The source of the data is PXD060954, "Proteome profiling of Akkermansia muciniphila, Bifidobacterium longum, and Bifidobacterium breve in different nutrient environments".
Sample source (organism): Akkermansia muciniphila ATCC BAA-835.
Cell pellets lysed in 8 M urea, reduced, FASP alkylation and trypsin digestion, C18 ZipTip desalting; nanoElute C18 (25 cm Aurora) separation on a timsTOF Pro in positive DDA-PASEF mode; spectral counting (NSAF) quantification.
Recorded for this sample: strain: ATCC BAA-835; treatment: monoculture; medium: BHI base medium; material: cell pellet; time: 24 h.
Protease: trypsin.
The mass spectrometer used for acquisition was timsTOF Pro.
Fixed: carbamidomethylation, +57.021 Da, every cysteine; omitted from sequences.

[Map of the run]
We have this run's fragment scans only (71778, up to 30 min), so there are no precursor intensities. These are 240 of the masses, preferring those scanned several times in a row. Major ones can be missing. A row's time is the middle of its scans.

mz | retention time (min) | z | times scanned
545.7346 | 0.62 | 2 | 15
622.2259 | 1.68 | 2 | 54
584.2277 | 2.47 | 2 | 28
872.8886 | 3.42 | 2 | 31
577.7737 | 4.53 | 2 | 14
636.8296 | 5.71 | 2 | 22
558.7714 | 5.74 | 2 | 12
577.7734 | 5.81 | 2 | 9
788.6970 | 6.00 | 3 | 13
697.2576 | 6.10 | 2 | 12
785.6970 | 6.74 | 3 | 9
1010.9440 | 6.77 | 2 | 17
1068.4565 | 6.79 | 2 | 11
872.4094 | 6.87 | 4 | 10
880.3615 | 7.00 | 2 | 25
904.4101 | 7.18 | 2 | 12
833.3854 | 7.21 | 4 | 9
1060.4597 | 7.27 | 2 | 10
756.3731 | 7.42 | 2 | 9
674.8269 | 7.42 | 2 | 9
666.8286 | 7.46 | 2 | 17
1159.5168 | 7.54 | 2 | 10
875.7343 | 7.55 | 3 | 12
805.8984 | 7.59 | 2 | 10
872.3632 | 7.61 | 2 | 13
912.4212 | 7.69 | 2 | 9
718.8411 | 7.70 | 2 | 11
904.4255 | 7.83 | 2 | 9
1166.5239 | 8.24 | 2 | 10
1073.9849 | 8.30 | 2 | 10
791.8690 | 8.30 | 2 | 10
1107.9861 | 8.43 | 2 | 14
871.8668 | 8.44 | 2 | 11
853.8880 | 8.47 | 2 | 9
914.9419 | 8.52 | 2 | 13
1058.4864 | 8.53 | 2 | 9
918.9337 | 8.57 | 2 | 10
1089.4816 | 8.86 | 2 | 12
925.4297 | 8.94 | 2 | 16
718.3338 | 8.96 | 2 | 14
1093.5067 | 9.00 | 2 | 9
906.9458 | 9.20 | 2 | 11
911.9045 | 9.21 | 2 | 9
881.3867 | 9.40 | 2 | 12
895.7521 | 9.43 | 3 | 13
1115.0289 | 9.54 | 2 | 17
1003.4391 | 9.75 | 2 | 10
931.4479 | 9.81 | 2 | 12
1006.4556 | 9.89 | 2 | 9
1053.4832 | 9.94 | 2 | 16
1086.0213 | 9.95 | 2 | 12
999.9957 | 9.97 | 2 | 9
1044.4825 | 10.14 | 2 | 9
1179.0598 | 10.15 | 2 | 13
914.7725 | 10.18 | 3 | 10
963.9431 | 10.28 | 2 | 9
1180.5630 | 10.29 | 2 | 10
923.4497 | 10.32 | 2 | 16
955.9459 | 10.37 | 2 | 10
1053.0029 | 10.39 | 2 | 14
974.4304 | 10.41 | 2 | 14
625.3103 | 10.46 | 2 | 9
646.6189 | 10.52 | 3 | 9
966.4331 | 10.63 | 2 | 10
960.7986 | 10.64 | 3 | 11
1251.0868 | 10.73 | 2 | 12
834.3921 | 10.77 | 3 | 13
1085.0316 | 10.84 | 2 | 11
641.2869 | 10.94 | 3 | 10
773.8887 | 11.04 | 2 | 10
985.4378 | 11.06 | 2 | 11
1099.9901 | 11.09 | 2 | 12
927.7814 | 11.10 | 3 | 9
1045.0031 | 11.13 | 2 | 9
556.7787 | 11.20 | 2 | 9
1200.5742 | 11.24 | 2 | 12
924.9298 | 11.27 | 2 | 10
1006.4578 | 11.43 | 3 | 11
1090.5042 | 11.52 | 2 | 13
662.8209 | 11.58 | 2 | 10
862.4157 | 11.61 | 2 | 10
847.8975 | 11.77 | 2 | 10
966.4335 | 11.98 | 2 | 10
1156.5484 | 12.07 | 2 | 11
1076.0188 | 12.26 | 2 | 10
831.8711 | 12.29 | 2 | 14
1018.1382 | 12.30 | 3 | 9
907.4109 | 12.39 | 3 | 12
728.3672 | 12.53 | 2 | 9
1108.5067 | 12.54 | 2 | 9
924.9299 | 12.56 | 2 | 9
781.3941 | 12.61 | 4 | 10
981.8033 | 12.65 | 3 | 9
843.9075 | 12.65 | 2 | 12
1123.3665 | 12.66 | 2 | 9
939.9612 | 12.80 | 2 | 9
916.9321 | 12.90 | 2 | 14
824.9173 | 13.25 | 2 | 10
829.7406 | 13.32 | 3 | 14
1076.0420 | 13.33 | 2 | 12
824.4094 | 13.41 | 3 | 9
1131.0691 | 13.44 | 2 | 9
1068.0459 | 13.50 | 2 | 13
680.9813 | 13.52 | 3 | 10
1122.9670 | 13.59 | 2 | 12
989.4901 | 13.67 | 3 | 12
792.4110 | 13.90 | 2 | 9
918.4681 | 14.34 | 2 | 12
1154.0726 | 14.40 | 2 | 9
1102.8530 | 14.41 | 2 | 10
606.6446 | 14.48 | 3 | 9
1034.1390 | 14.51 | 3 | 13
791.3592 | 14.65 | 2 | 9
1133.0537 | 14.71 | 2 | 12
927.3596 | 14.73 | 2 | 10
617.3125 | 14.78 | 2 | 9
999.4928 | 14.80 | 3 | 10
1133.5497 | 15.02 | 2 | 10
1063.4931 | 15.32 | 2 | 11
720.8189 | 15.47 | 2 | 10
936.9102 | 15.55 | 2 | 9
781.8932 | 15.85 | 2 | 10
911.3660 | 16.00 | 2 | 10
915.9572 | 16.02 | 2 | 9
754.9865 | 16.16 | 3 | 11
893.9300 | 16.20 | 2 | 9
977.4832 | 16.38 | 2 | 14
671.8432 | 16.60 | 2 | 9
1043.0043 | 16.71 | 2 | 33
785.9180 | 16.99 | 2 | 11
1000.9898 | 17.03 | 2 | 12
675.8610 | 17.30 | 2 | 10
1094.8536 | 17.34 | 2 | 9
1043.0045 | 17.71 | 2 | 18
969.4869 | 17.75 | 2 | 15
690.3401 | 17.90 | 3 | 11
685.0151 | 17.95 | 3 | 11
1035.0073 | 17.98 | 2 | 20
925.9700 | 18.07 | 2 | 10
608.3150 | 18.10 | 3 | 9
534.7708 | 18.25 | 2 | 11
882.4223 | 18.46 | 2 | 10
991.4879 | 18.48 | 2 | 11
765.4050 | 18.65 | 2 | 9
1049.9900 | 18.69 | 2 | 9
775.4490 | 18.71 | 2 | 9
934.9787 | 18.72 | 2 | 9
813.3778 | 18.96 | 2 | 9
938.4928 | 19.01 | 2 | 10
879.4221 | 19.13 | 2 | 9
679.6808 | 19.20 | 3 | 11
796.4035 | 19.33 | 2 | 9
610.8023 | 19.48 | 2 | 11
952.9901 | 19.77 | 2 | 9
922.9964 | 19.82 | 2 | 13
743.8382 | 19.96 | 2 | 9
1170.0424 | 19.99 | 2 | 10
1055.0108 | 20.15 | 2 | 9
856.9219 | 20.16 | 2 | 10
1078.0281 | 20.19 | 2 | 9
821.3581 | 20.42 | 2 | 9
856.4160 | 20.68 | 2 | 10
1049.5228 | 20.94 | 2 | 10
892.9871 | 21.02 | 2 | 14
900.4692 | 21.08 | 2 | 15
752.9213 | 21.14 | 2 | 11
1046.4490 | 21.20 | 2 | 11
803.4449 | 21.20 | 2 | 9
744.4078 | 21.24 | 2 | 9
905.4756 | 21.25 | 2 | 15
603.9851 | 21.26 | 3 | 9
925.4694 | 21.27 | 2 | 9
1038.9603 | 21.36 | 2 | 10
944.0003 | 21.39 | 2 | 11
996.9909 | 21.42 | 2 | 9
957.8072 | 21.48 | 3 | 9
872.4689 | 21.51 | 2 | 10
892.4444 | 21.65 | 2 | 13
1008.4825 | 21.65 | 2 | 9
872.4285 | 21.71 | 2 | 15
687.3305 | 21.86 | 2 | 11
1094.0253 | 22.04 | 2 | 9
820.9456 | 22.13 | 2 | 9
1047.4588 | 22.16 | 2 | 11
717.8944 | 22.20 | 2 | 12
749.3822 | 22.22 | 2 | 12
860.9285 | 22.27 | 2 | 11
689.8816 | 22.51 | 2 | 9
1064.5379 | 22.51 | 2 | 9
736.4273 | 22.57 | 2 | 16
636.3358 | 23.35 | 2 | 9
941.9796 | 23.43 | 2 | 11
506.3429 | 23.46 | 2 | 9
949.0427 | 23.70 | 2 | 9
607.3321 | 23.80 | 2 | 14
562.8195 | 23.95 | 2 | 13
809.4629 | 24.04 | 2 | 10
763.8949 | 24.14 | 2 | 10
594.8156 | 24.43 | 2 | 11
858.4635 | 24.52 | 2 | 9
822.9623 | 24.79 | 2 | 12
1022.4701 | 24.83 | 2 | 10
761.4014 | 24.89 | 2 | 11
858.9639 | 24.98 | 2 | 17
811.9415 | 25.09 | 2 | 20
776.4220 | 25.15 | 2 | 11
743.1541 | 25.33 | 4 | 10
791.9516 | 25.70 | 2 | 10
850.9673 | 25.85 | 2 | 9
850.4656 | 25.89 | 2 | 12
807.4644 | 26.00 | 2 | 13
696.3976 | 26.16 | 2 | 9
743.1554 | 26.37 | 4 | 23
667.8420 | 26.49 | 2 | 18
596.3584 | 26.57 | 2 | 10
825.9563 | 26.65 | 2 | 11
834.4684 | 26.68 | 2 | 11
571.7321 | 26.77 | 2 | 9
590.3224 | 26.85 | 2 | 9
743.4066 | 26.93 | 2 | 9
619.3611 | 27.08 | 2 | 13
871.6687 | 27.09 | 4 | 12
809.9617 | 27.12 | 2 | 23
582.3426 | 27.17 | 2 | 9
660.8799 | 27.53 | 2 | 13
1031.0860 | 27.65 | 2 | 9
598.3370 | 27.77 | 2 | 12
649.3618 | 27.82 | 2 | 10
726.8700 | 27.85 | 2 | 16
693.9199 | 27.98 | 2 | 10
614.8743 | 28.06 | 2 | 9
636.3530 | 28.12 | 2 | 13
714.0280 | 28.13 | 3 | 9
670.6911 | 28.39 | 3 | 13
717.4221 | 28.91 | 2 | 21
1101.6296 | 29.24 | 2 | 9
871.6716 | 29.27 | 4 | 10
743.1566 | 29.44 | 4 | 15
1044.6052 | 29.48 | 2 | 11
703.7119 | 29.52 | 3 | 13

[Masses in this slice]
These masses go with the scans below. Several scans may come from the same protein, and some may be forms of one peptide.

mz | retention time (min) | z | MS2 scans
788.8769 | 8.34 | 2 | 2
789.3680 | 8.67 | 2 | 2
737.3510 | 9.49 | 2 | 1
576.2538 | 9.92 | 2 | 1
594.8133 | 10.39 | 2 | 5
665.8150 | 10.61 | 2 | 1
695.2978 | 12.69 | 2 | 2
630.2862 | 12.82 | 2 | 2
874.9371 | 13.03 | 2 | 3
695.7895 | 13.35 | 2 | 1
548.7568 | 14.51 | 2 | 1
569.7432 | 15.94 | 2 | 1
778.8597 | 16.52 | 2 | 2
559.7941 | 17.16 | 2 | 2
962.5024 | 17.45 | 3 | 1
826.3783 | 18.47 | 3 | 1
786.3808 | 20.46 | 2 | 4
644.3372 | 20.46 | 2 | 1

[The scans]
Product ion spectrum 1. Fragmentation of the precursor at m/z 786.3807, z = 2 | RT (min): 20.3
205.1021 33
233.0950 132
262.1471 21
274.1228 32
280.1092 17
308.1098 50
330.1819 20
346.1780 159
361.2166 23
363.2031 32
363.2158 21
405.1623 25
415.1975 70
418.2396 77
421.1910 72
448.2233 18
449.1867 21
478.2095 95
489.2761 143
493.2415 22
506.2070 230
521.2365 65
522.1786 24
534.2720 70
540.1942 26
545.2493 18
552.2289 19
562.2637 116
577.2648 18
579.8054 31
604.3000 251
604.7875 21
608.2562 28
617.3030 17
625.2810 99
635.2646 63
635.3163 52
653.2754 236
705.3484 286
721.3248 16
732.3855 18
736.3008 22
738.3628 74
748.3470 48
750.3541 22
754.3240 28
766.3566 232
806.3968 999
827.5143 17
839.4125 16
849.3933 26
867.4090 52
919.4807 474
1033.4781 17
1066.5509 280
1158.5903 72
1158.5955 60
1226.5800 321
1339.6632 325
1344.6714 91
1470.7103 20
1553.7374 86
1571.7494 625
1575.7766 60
Assignments: 205.1021 (a2); 233.0950 (b2); 262.1471 (y2); 274.1228 (LC internal); 346.1780 (b3); 361.2166 (y3); 405.1623 (MLC internal); 418.2396 (y4); 421.1910 (LCF internal); 478.2095 (a4); 489.2761 (y5); 506.2070 (b4); 534.2720 (LCFI internal); 552.2289 (MLCF internal); 604.3000 (y6); 604.7875 (y11-H2O²⁺); 625.2810 (a5); 635.2646 (b5-H2O); 653.2754 (b5); 705.3484 (y7); 738.3628 (a6); 748.3470 (b6-H2O); 766.3566 (b6); 806.3968 (y8); 839.4125 (a7); 849.3933 (b7-H2O); 867.4090 (b7); 919.4807 (y9); 1066.5509 (y10); 1226.5800 (y11); 1339.6632 (y12); 1470.7103 (y13); 1571.7494 (parent)
Best hit: TMLCFITTDAGVSR (very strong)

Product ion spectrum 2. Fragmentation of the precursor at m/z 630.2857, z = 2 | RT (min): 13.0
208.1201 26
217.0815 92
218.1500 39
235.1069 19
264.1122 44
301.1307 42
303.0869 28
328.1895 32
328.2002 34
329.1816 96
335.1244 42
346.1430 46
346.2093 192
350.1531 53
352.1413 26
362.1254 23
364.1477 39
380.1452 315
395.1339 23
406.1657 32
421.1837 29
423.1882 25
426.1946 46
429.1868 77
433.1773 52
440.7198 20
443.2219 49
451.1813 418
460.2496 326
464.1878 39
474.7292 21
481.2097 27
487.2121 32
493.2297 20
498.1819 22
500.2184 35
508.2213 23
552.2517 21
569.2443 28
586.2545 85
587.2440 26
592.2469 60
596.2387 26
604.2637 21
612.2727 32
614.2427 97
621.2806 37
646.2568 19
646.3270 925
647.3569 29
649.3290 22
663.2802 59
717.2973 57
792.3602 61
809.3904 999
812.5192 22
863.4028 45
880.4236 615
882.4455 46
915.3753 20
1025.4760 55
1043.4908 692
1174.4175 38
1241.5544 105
Assignments: 217.0815 (b2); 218.1500 (y2); 235.1069 (YA internal); 301.1307 (WN internal); 329.1816 (y3-NH3); 346.2093 (y3); 364.1477 (EYA internal); 380.1452 (b3); 421.1837 (AYW internal); 423.1882 (a4); 429.1868 (WNQ internal); 433.1773 (b4-H2O); 440.7198 (y7²⁺); 443.2219 (y4-NH3); 451.1813 (b4); 460.2496 (y4); 464.1878 (YWN internal); 592.2469 (YWNQ internal); 596.2387 (b5-H2O); 614.2427 (b5); 621.2806 (parent-H2O²⁺); 646.3270 (y5); 792.3602 (y6-NH3); 809.3904 (y6); 863.4028 (y7-NH3); 880.4236 (y7); 1043.4908 (y8)
Best hit: SEYAYWNQAK (very strong)

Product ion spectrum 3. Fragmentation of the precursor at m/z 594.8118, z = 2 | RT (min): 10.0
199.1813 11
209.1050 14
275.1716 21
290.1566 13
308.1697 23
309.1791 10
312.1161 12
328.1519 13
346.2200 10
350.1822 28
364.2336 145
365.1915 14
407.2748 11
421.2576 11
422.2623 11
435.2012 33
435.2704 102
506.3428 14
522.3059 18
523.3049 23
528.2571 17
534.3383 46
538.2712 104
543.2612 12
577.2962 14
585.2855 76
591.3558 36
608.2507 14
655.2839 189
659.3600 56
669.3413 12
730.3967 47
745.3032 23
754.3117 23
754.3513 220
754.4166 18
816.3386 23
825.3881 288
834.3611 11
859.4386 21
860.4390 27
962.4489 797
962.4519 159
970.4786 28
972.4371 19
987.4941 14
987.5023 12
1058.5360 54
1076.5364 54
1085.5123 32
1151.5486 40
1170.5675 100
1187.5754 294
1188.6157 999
Assignments: 199.1813 (a2); 275.1716 (y3); 308.1697 (HAV internal); 328.1519 (y6²⁺); 346.2200 (b3-H2O); 364.2336 (b3); 365.1915 (HAVG internal); 407.2748 (a4); 421.2576 (IHAV internal); 435.2012 (y4); 435.2704 (b4); 506.3428 (a5); 534.3383 (b5); 538.2712 (y10²⁺); 591.3558 (b6); 655.2839 (y6); 754.3513 (y7); 754.4166 (b7); 825.3881 (y8); 962.4519 (y9); 1188.6157 (parent)
Best hit: IIHAVGYCGAK (very strong)
Likely interfering peptide: EAQEAHSFIR, 2+, precursor 594.29. Ions: 522.3059 (y4); 659.3600 (y5); 730.3967 (y6); 859.4386 (y7); 987.5023 (y8); 1058.5360 (y9)

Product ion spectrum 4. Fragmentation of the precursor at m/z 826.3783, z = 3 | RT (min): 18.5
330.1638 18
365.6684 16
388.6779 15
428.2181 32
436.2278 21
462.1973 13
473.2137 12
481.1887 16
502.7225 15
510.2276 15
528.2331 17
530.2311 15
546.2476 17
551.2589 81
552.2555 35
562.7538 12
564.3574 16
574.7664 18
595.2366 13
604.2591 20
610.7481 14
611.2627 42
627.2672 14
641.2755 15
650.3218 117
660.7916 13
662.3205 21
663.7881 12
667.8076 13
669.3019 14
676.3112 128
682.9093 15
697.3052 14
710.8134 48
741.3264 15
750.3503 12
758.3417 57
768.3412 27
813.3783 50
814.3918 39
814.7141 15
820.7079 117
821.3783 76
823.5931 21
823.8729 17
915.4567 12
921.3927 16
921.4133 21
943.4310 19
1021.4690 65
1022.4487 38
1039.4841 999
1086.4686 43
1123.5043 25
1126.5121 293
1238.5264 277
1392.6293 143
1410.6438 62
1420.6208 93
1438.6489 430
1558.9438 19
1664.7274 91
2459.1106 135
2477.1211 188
Assignments: 330.1638 (TDL internal); 436.2278 (y3); 473.2137 (FSHT internal); 481.1887 (YTTD internal); 502.7225 (b9-H2O²⁺); 551.2589 (y4); 604.2591 (PEYVD internal); 641.2755 (b6-H2O); 650.3218 (y5); 669.3019 (y11-NH3²⁺); 676.3112 (b12²⁺); 710.8134 (b13-H2O²⁺); 758.3417 (b7); 768.3412 (b14²⁺); 813.3783 (y6); 820.7079 (parent-NH3³⁺); 823.8729 (b15-H2O²⁺); 921.4133 (b8); 1021.4690 (b18²⁺); 1022.4487 (b9); 1039.4841 (y8); 1123.5043 (b10); 1126.5121 (y9); 1238.5264 (b11); 1410.6438 (a13); 1420.6208 (b13-H2O); 1438.6489 (b13); 1664.7274 (b15); 2477.1211 (parent)
Best hit: GEFSHTVYTTDLSPEYVDFNR (very strong)

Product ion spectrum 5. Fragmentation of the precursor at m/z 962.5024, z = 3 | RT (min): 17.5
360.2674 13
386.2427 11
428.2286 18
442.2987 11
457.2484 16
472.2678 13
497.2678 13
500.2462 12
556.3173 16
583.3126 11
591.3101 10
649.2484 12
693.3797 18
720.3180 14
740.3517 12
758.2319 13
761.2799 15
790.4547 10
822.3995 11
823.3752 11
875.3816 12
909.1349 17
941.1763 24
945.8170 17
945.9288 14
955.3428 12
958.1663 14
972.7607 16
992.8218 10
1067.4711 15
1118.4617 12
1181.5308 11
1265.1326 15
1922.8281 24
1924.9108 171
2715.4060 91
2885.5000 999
Assignments: nothing assigned
Best hit: no confident match

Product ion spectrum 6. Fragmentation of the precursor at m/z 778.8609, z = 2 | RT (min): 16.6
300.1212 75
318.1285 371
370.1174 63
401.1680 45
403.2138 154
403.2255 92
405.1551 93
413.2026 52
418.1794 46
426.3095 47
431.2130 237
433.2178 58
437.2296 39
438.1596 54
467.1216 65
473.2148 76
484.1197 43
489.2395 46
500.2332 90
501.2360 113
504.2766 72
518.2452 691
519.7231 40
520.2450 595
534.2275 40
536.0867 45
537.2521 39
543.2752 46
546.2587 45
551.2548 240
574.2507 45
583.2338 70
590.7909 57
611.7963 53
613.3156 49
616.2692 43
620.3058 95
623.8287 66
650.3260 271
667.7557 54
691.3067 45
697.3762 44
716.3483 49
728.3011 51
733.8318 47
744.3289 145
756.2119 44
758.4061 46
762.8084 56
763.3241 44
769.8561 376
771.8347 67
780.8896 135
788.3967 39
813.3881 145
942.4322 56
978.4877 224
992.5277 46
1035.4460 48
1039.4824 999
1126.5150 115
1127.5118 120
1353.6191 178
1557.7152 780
Relative to scan 4, the neutral mass is about 920.41 Da lighter. Recurring here: scan 4's y4, y5, y6, y8 and y9. Moved by the same mass: scan 4's b11 to 318.1285 (b3 here), b13 to 518.2452 (b5 here).
Assignments: 300.1212 (b3-H2O); 318.1285 (b3); 413.2026 (b4-H2O); 431.2130 (b4); 500.2332 (b5-H2O); 518.2452 (b5); 520.2450 (y8²⁺); 534.2275 (y4-NH3); 551.2548 (y4); 620.3058 (y10²⁺); 650.3260 (y5); 769.8561 (parent-H2O²⁺); 813.3881 (y6); 942.4322 (y7); 1039.4824 (y8); 1126.5150 (y9); 1127.5118 (y9 iso1)
Best hit: TTDLSPEYVDFNR (very strong)

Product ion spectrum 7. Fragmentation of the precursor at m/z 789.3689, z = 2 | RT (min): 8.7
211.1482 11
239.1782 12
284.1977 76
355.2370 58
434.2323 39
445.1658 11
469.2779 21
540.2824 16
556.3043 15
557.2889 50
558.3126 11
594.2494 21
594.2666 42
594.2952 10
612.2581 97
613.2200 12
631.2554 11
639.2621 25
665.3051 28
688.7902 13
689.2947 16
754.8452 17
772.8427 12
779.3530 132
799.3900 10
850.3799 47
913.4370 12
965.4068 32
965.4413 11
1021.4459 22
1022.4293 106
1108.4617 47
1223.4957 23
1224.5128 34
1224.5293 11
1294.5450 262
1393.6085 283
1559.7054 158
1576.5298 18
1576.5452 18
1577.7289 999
Assignments: 284.1977 (b3); 355.2370 (b4); 434.2323 (y4); 469.2779 (b5); 556.3043 (b6); 594.2666 (y5); 612.2581 (y12²⁺); 639.2621 (y13-NH3²⁺); 665.3051 (y6); 688.7902 (y14-NH3²⁺); 689.2947 (y14-NH3²⁺ iso1); 779.3530 (y7); 799.3900 (b9); 850.3799 (y8); 913.4370 (b10); 965.4068 (y9); 1022.4293 (y10); 1223.4957 (y12); 1294.5450 (y13); 1393.6085 (y14); 1577.7289 (parent)
Best hit: AIVANSGN[+0.9840]ANACTGTR (strong)

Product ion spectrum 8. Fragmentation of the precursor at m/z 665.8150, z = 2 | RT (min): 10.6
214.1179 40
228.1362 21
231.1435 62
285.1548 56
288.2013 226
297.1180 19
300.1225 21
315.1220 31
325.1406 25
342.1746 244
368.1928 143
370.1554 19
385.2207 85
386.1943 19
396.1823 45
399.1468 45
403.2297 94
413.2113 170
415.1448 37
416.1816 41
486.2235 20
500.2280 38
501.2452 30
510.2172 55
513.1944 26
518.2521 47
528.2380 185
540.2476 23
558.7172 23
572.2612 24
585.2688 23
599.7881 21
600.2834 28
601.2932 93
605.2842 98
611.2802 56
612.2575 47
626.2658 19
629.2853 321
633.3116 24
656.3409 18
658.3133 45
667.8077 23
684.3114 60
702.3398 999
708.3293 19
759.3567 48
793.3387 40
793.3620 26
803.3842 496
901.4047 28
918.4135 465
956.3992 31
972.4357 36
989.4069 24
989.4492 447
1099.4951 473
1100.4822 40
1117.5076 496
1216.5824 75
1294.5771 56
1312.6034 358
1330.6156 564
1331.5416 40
Assignments: 214.1179 (b3); 285.1548 (GVQ internal); 288.2013 (y2); 342.1746 (b4); 385.2207 (y3-H2O); 396.1823 (b5-NH3); 403.2297 (y3); 413.2113 (b5); 415.1448 (PSDD internal); 486.2235 (y9-H2O²⁺); 518.2521 (y4); 528.2380 (b6); 599.7881 (y11-H2O²⁺); 600.2834 (y11-NH3²⁺); 601.2932 (a7); 605.2842 (y5); 611.2802 (b7-H2O); 612.2575 (b7-NH3); 629.2853 (b7); 702.3398 (y6); 708.3293 (b8-H2O); 803.3842 (y7); 918.4135 (y8); 989.4492 (y9); 1099.4951 (y10-H2O); 1100.4822 (y10-NH3); 1117.5076 (y10); 1216.5824 (y11); 1330.6156 (parent)
Best hit: GGVQADTPSDDLR (very strong)

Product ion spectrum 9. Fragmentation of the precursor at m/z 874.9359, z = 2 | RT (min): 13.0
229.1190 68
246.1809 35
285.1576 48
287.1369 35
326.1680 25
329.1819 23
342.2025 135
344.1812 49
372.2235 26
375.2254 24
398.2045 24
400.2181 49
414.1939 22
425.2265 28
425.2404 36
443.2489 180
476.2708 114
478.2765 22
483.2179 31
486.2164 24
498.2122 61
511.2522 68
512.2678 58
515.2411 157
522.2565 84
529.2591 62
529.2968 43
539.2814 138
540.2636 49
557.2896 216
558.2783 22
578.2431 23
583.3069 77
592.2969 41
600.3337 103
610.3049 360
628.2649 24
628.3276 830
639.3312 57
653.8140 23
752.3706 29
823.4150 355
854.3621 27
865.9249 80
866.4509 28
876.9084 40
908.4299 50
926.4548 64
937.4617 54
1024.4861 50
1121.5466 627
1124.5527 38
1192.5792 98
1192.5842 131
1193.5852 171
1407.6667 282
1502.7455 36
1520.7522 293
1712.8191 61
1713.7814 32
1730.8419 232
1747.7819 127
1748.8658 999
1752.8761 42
Assignments: 229.1190 (b2); 246.1809 (y2); 287.1369 (TNA internal); 326.1680 (EIT-H2O internal); 329.1819 (ITN internal); 342.2025 (b3); 344.1812 (EIT internal); 375.2254 (y3); 400.2181 (ITNA internal); 425.2404 (b4-H2O); 443.2489 (b4); 476.2708 (y4); 483.2179 (PSNPS internal); 529.2968 (a5); 539.2814 (b5-H2O); 540.2636 (b5-NH3); 557.2896 (b5); 578.2431 (PSYTE internal); 600.3337 (a6); 628.3276 (b6); 639.3312 (y5); 653.8140 (y12²⁺); 752.3706 (y14-NH3²⁺); 823.4150 (y7); 865.9249 (parent-H2O²⁺); 908.4299 (b9-H2O); 926.4548 (b9); 937.4617 (y8); 1024.4861 (y9); 1121.5466 (y10); 1192.5842 (y11); 1193.5852 (y11 iso1); 1407.6667 (y13); 1502.7455 (y14-H2O); 1520.7522 (y14); 1748.8658 (parent)
Best hit: VEITNAPSNPSYTEVK (very strong)

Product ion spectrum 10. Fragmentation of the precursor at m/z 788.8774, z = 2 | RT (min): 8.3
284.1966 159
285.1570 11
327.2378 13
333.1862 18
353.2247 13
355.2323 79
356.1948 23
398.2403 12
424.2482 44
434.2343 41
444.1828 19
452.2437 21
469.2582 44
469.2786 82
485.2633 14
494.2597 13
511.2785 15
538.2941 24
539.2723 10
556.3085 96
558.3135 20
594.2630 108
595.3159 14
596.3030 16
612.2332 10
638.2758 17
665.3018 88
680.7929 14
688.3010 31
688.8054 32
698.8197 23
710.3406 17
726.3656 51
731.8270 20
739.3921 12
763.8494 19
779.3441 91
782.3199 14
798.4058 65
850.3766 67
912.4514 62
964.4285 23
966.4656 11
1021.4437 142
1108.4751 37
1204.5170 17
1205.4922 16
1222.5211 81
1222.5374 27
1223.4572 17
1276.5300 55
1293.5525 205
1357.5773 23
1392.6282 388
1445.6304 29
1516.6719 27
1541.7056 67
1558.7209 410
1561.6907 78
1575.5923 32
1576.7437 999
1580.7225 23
Against scan 7, the neutral mass is about 0.98 Da lighter. Recurring here: scan 7's b4, b5, b6, y4, y5, y6, y7 and y8. Shifted by that mass: that scan's b9 to 798.4058, b10 to 912.4514, y9 to 964.4285, y10 to 1021.4437, y12 to 1222.5211.
Assignments: 284.1966 (b3); 285.1570 (VAN internal); 327.2378 (a4); 333.1862 (y3); 355.2323 (b4); 398.2403 (IVAN internal); 434.2343 (y4); 452.2437 (b5-NH3); 469.2786 (b5); 538.2941 (b6-H2O); 539.2723 (b6-NH3); 556.3085 (b6); 594.2630 (y5); 595.3159 (b7-H2O); 596.3030 (b7-NH3); 638.2758 (y13-H2O²⁺); 665.3018 (y6); 688.3010 (y14-NH3²⁺); 688.8054 (y14-NH3²⁺ iso1); 710.3406 (b8-NH3); 779.3441 (y7); 798.4058 (b9); 850.3766 (y8); 912.4514 (b10); 964.4285 (y9); 966.4656 (b11-NH3); 1021.4437 (y10); 1108.4751 (y11); 1204.5170 (y12-H2O); 1205.4922 (y12-NH3); 1222.5211 (y12); 1276.5300 (y13-NH3); 1293.5525 (y13); 1392.6282 (y14); 1576.7437 (parent)
Best hit: AIVANSGNANACTGTR (very strong)

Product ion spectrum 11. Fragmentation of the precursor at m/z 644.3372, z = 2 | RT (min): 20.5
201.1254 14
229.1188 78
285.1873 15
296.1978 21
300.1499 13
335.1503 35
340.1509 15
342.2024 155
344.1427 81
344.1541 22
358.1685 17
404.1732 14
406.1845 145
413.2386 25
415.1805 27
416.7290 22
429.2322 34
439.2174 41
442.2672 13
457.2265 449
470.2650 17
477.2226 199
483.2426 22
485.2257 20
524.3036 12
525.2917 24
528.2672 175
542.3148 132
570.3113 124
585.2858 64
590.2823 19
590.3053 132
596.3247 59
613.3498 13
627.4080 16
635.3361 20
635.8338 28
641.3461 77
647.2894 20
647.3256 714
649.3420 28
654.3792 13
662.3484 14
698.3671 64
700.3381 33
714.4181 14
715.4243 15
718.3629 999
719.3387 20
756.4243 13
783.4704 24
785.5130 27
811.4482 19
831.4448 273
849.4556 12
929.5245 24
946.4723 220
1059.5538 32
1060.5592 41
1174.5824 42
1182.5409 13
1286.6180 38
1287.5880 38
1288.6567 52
Assignments: 201.1254 (a2); 229.1188 (b2); 335.1503 (y2); 342.2024 (b3); 344.1427 (DID internal); 406.1845 (y3); 413.2386 (IDIA internal); 429.2322 (a4); 439.2174 (b4-H2O); 457.2265 (b4); 477.2226 (y4); 542.3148 (a5); 570.3113 (b5); 590.3053 (y5); 613.3498 (a6); 635.3361 (parent-H2O²⁺); 635.8338 (parent-H2O²⁺ iso1); 641.3461 (b6); 647.3256 (y6); 698.3671 (b7); 718.3629 (y7); 811.4482 (b8); 831.4448 (y8); 946.4723 (y9); 1059.5538 (y10); 1060.5592 (y10 iso1); 1174.5824 (y11)
Best hit: IDIDIAGLAACR (very strong)

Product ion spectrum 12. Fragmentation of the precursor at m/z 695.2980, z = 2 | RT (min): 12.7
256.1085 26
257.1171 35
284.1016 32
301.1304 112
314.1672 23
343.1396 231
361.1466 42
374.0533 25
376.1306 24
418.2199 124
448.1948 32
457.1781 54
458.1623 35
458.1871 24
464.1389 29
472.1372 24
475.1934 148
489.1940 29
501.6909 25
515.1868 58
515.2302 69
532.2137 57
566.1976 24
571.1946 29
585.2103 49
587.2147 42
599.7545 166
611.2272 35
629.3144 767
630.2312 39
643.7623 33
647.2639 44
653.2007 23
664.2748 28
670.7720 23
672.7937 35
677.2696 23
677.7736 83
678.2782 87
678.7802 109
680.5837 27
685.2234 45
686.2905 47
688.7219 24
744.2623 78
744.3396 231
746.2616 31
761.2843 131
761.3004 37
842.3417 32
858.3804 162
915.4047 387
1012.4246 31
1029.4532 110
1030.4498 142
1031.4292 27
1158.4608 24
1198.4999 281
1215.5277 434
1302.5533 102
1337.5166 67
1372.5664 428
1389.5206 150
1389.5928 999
Assignments: 301.1304 (WN internal); 343.1396 (b3-H2O); 361.1466 (b3); 418.2199 (y3); 457.1781 (b4-H2O); 458.1623 (b4-NH3); 475.1934 (b4); 515.1868 (b5-NH3); 515.2302 (y9²⁺); 532.2137 (b5); 599.7545 (y10-NH3²⁺); 629.3144 (y5); 686.2905 (parent-H2O²⁺); 744.2623 (b7-NH3); 744.3396 (y6); 761.2843 (b7); 858.3804 (y7); 915.4047 (y8); 1012.4246 (y9-NH3); 1029.4532 (y9); 1158.4608 (b10); 1198.4999 (y10-NH3); 1215.5277 (y10); 1302.5533 (y11); 1389.5928 (parent)
Best hit: SSWNGNDPNWGR (very strong)

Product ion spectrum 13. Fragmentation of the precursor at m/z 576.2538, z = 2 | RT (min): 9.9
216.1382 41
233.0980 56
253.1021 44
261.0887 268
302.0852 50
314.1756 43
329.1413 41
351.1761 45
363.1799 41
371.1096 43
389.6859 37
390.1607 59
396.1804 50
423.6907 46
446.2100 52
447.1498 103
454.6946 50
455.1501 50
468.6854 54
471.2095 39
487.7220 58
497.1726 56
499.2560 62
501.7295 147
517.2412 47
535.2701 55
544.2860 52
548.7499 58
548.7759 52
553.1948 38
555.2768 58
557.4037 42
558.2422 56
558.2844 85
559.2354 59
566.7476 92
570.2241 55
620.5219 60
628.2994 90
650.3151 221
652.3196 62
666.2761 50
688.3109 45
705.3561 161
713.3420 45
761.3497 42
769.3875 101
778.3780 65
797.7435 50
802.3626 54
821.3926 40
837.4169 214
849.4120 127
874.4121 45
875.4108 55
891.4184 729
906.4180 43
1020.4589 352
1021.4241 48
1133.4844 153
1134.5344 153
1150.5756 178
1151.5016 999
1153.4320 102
Assignments: nothing assigned
Best hit: none found

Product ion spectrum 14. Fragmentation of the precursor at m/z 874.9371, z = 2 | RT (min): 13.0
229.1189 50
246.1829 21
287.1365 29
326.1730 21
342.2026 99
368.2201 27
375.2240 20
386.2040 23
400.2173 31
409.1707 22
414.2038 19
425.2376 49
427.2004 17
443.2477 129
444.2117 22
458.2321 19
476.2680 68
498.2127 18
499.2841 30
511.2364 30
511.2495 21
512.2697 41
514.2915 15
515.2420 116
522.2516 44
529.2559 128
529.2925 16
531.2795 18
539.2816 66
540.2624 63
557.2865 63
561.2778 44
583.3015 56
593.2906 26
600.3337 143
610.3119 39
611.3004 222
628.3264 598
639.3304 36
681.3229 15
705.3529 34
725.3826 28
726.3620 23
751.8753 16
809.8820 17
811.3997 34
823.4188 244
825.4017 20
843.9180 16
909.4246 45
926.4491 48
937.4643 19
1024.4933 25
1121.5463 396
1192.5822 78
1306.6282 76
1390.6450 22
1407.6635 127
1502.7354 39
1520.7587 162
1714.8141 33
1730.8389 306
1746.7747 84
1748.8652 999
The same precursor as scan 9 and at about the same time. Recurring here: scan 9's y5, y7, y8, y9, y10, y11, y13 and y14.
Assignments: 229.1189 (b2); 246.1829 (y2); 287.1365 (TNA internal); 342.2026 (b3); 375.2240 (y3); 400.2173 (ITNA internal); 425.2376 (b4-H2O); 443.2477 (b4); 476.2680 (y4); 539.2816 (b5-H2O); 540.2624 (b5-NH3); 557.2865 (b5); 561.2778 (y10²⁺); 600.3337 (a6); 610.3119 (b6-H2O); 611.3004 (b6-NH3); 628.3264 (b6); 639.3304 (y5); 725.3826 (b7); 726.3620 (y6); 751.8753 (y14-H2O²⁺); 823.4188 (y7); 825.4017 (y15²⁺); 909.4246 (b9-NH3); 926.4491 (b9); 937.4643 (y8); 1024.4933 (y9); 1121.5463 (y10); 1192.5822 (y11); 1306.6282 (y12); 1390.6450 (y13-NH3); 1407.6635 (y13); 1502.7354 (y14-H2O); 1520.7587 (y14); 1748.8652 (parent)
Best hit: VEITNAPSNPSYTEVK (very strong)

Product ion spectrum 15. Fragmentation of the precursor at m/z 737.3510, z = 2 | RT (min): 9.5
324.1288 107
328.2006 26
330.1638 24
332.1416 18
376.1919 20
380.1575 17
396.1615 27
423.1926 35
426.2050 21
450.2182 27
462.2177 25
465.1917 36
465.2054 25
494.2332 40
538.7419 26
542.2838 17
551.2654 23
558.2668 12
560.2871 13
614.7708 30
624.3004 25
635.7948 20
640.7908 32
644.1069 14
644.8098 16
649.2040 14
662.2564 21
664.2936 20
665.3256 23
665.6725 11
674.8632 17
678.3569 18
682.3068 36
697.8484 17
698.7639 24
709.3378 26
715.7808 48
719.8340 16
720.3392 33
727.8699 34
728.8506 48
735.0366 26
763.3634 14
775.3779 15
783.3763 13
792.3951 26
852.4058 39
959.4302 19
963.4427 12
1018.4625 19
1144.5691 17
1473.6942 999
Assignments: 324.1288 (b3); 423.1926 (b4); 450.2182 (y4); 462.2177 (b9²⁺); 494.2332 (b5); 551.2654 (y5); 664.2936 (b13²⁺); 682.3068 (y6); 728.8506 (parent-NH3²⁺); 763.3634 (y7-H2O); 775.3779 (b8-NH3); 792.3951 (b8); 852.4058 (y8); 963.4427 (y9-NH3); 1473.6942 (parent)
Best hit: GHEVAQAVMTSDTK (very strong)

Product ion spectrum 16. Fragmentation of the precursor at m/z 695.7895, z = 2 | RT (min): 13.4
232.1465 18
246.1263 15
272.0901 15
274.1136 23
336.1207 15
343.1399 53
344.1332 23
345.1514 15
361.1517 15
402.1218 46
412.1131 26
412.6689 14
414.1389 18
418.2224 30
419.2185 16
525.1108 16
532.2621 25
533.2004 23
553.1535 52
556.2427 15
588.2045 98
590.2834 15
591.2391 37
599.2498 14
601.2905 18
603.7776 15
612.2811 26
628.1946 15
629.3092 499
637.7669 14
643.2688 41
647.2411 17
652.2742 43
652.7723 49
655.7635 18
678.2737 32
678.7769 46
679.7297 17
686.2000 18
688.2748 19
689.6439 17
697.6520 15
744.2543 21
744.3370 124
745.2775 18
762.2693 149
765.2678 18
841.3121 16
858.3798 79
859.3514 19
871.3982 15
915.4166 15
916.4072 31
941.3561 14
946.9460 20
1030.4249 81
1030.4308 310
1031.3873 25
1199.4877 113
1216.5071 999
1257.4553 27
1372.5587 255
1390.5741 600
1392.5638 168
Compared with scan 12, this peptide measures about 0.98 Da heavier. Recurring here: scan 12's b3, y3, y5, y6, y7 and y8. Shifted by that mass: scan 12's b5 to 533.2004, b7 to 762.2693, y9 to 1030.4308, y10 to 1216.5071.
Assignments: 343.1399 (b3-H2O); 361.1517 (b3); 402.1218 (N[+0.9840]GND internal); 418.2224 (y3); 532.2621 (y4); 533.2004 (b5); 612.2811 (y5-NH3); 629.3092 (y5); 643.2688 (y11-H2O²⁺); 647.2411 (b6); 652.2742 (y11²⁺); 652.7723 (y11²⁺ iso1); 744.2543 (b7-H2O); 744.3370 (y6); 762.2693 (b7); 841.3121 (b8-H2O); 858.3798 (y7); 915.4166 (y8); 1030.4308 (y9); 1199.4877 (y10-NH3); 1216.5071 (y10); 1390.5741 (parent)
Best hit: SSWN[+0.9840]GNDPNWGR (very strong)

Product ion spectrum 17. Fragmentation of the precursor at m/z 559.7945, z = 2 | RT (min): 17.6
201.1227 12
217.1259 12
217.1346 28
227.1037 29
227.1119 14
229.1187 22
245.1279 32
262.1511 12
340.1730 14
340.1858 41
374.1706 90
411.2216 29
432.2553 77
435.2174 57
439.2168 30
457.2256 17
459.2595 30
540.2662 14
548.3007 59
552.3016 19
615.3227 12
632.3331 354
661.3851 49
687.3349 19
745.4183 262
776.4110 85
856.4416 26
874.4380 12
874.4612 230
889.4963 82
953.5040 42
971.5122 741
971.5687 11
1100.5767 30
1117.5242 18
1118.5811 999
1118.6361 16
Assignments: 201.1227 (LS internal); 217.1346 (a2); 227.1037 (PE internal); 245.1279 (b2); 262.1511 (y2); 340.1858 (PEL internal); 374.1706 (b3); 411.2216 (PELA internal); 432.2553 (y4); 540.2662 (PELAE internal); 632.3331 (y6); 687.3349 (b6); 745.4183 (y7); 874.4612 (y8); 953.5040 (y9-H2O); 971.5122 (y9); 1118.5811 (parent)
Best hit: FPELAEGLSR (very strong)
Likely interfering peptide: EVLDLIGGSSK, 2+, precursor 559.31. Ions: 229.1187 (b2); 435.2174 (y5); 457.2256 (b4); 548.3007 (y6); 661.3851 (y7); 776.4110 (y8); 889.4963 (y9)

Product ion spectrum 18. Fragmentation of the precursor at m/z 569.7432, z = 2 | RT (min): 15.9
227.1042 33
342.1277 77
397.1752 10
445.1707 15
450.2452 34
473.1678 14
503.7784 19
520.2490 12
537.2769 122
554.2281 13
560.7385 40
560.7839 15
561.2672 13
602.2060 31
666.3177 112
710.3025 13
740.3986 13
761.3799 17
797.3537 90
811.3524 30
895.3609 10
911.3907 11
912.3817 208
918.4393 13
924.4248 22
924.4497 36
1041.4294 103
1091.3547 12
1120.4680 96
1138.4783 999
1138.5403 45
Assignments: 227.1042 (b2); 342.1277 (b3); 445.1707 (a4); 450.2452 (y3); 473.1678 (b4); 520.2490 (y4-NH3); 537.2769 (y4); 560.7385 (parent-H2O²⁺); 602.2060 (b5); 666.3177 (y5); 797.3537 (y6); 895.3609 (y7-NH3); 912.3817 (y7); 1041.4294 (y8); 1138.4783 (parent)
Best hit: PEDMESFQR (very strong)

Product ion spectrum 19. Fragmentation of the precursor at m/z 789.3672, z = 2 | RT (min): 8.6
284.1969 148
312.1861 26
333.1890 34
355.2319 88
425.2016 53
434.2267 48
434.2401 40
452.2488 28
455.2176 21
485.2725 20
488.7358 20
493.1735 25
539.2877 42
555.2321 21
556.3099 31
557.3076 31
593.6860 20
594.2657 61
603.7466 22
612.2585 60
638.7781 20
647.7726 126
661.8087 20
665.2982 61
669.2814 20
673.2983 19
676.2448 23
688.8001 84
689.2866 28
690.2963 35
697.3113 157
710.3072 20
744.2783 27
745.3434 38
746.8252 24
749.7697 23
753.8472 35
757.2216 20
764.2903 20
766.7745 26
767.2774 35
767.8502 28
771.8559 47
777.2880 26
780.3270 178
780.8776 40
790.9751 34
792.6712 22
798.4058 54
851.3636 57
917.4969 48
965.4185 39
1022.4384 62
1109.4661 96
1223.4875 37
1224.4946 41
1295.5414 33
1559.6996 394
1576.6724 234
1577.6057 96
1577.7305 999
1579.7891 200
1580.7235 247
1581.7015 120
Same precursor as scan 7 and at about the same time. A modification may sit on another residue here, which would move the fragments between the two sites. Recurring here: scan 7's b6, y4, y5, y6, y9, y10, y12 and y12²⁺.
Assignments: 284.1969 (b3); 333.1890 (y3); 355.2319 (b4); 434.2401 (y4); 452.2488 (b5-NH3); 539.2877 (b6-NH3); 555.2321 (y11²⁺); 556.3099 (b6); 594.2657 (y5); 603.7466 (y12-NH3²⁺); 612.2585 (y12²⁺); 638.7781 (y13-H2O²⁺); 647.7726 (y13²⁺); 665.2982 (y6); 688.8001 (y14-NH3²⁺); 697.3113 (y14²⁺); 745.3434 (y15-NH3²⁺); 753.8472 (y15²⁺); 780.3270 (y7); 798.4058 (b9); 851.3636 (y8); 965.4185 (y9); 1022.4384 (y10); 1109.4661 (y11); 1223.4875 (y12); 1224.4946 (y12 iso1); 1577.7305 (parent)
Best hit: AIVANSGNAN[+0.9840]ACTGTR (very strong)

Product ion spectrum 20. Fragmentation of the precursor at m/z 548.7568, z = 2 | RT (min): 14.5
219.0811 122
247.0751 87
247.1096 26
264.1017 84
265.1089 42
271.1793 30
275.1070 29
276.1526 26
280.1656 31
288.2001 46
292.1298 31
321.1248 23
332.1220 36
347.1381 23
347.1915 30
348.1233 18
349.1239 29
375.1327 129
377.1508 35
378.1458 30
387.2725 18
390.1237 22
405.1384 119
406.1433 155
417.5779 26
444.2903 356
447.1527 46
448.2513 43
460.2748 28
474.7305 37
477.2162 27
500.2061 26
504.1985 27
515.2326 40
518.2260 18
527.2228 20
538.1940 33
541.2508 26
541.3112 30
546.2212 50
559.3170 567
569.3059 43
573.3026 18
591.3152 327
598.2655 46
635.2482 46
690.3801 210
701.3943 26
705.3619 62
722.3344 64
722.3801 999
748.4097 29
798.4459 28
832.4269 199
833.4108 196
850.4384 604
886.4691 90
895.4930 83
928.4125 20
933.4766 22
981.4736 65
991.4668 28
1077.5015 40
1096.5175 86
Assignments: 219.0811 (a2); 247.0751 (b2); 271.1793 (y2-NH3); 280.1656 (y5²⁺); 288.2001 (y2); 292.1298 (QY internal); 347.1381 (a3); 375.1327 (b3); 387.2725 (y3); 444.2903 (y4); 538.1940 (b4); 541.3112 (y5-H2O); 559.3170 (y5); 705.3619 (y6-NH3); 722.3801 (y6); 832.4269 (y7-H2O); 833.4108 (y7-NH3); 850.4384 (y7); 981.4736 (y8)
Best hit: DMQYDGVLR (very strong)

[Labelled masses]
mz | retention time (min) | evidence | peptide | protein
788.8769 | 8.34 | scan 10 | AIVANSGNANACTGTR | argJ
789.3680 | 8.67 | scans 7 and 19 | AIVANSGNAN[+0.9840]ACTGTR | argJ
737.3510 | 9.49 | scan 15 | GHEVAQAVMTSDTK | argJ
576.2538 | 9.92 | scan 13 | unassigned | -
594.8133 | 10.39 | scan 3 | IIHAVGYCGAK | argJ
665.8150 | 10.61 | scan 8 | GGVQADTPSDDLR | argJ
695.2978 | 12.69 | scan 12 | SSWNGNDPNWGR | argJ
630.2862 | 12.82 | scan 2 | SEYAYWNQAK | argJ
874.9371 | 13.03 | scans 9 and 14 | VEITNAPSNPSYTEVK | Uncharacterized protein (B2ULT8)
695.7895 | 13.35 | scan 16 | SSWN[+0.9840]GNDPNWGR | argJ
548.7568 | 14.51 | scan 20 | DMQYDGVLR | Uncharacterized protein (B2ULT8)
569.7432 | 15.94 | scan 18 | PEDMESFQR | Uncharacterized protein (B2ULT8)
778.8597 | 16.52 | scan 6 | TTDLSPEYVDFNR | argJ
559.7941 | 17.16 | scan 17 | FPELAEGLSR | argJ
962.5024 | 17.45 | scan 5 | unassigned | -
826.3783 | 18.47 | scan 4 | GEFSHTVYTTDLSPEYVDFNR | argJ
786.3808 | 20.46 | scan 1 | TMLCFITTDAGVSR | argJ
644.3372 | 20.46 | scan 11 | IDIDIAGLAACR | argJ

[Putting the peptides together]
- Scans 1, 2, 3, 4, 6, 7, 8, 10, 11, 12, 15, 16, 17 and 19: 11 peptides of Arginine biosynthesis bifunctional protein ArgJ (argJ, B2UKZ7). These scans cover residues 77-92, 136-145, 148-161, 194-207, 312-334, 340-364 and 381-411 of its 417 residues.
- Scans 9, 14, 18 and 20: 3 peptides of Uncharacterized protein (Amuc_0138, B2ULT8). These scans cover residues 53-68, 71-79 and 106-114 of its 118 residues.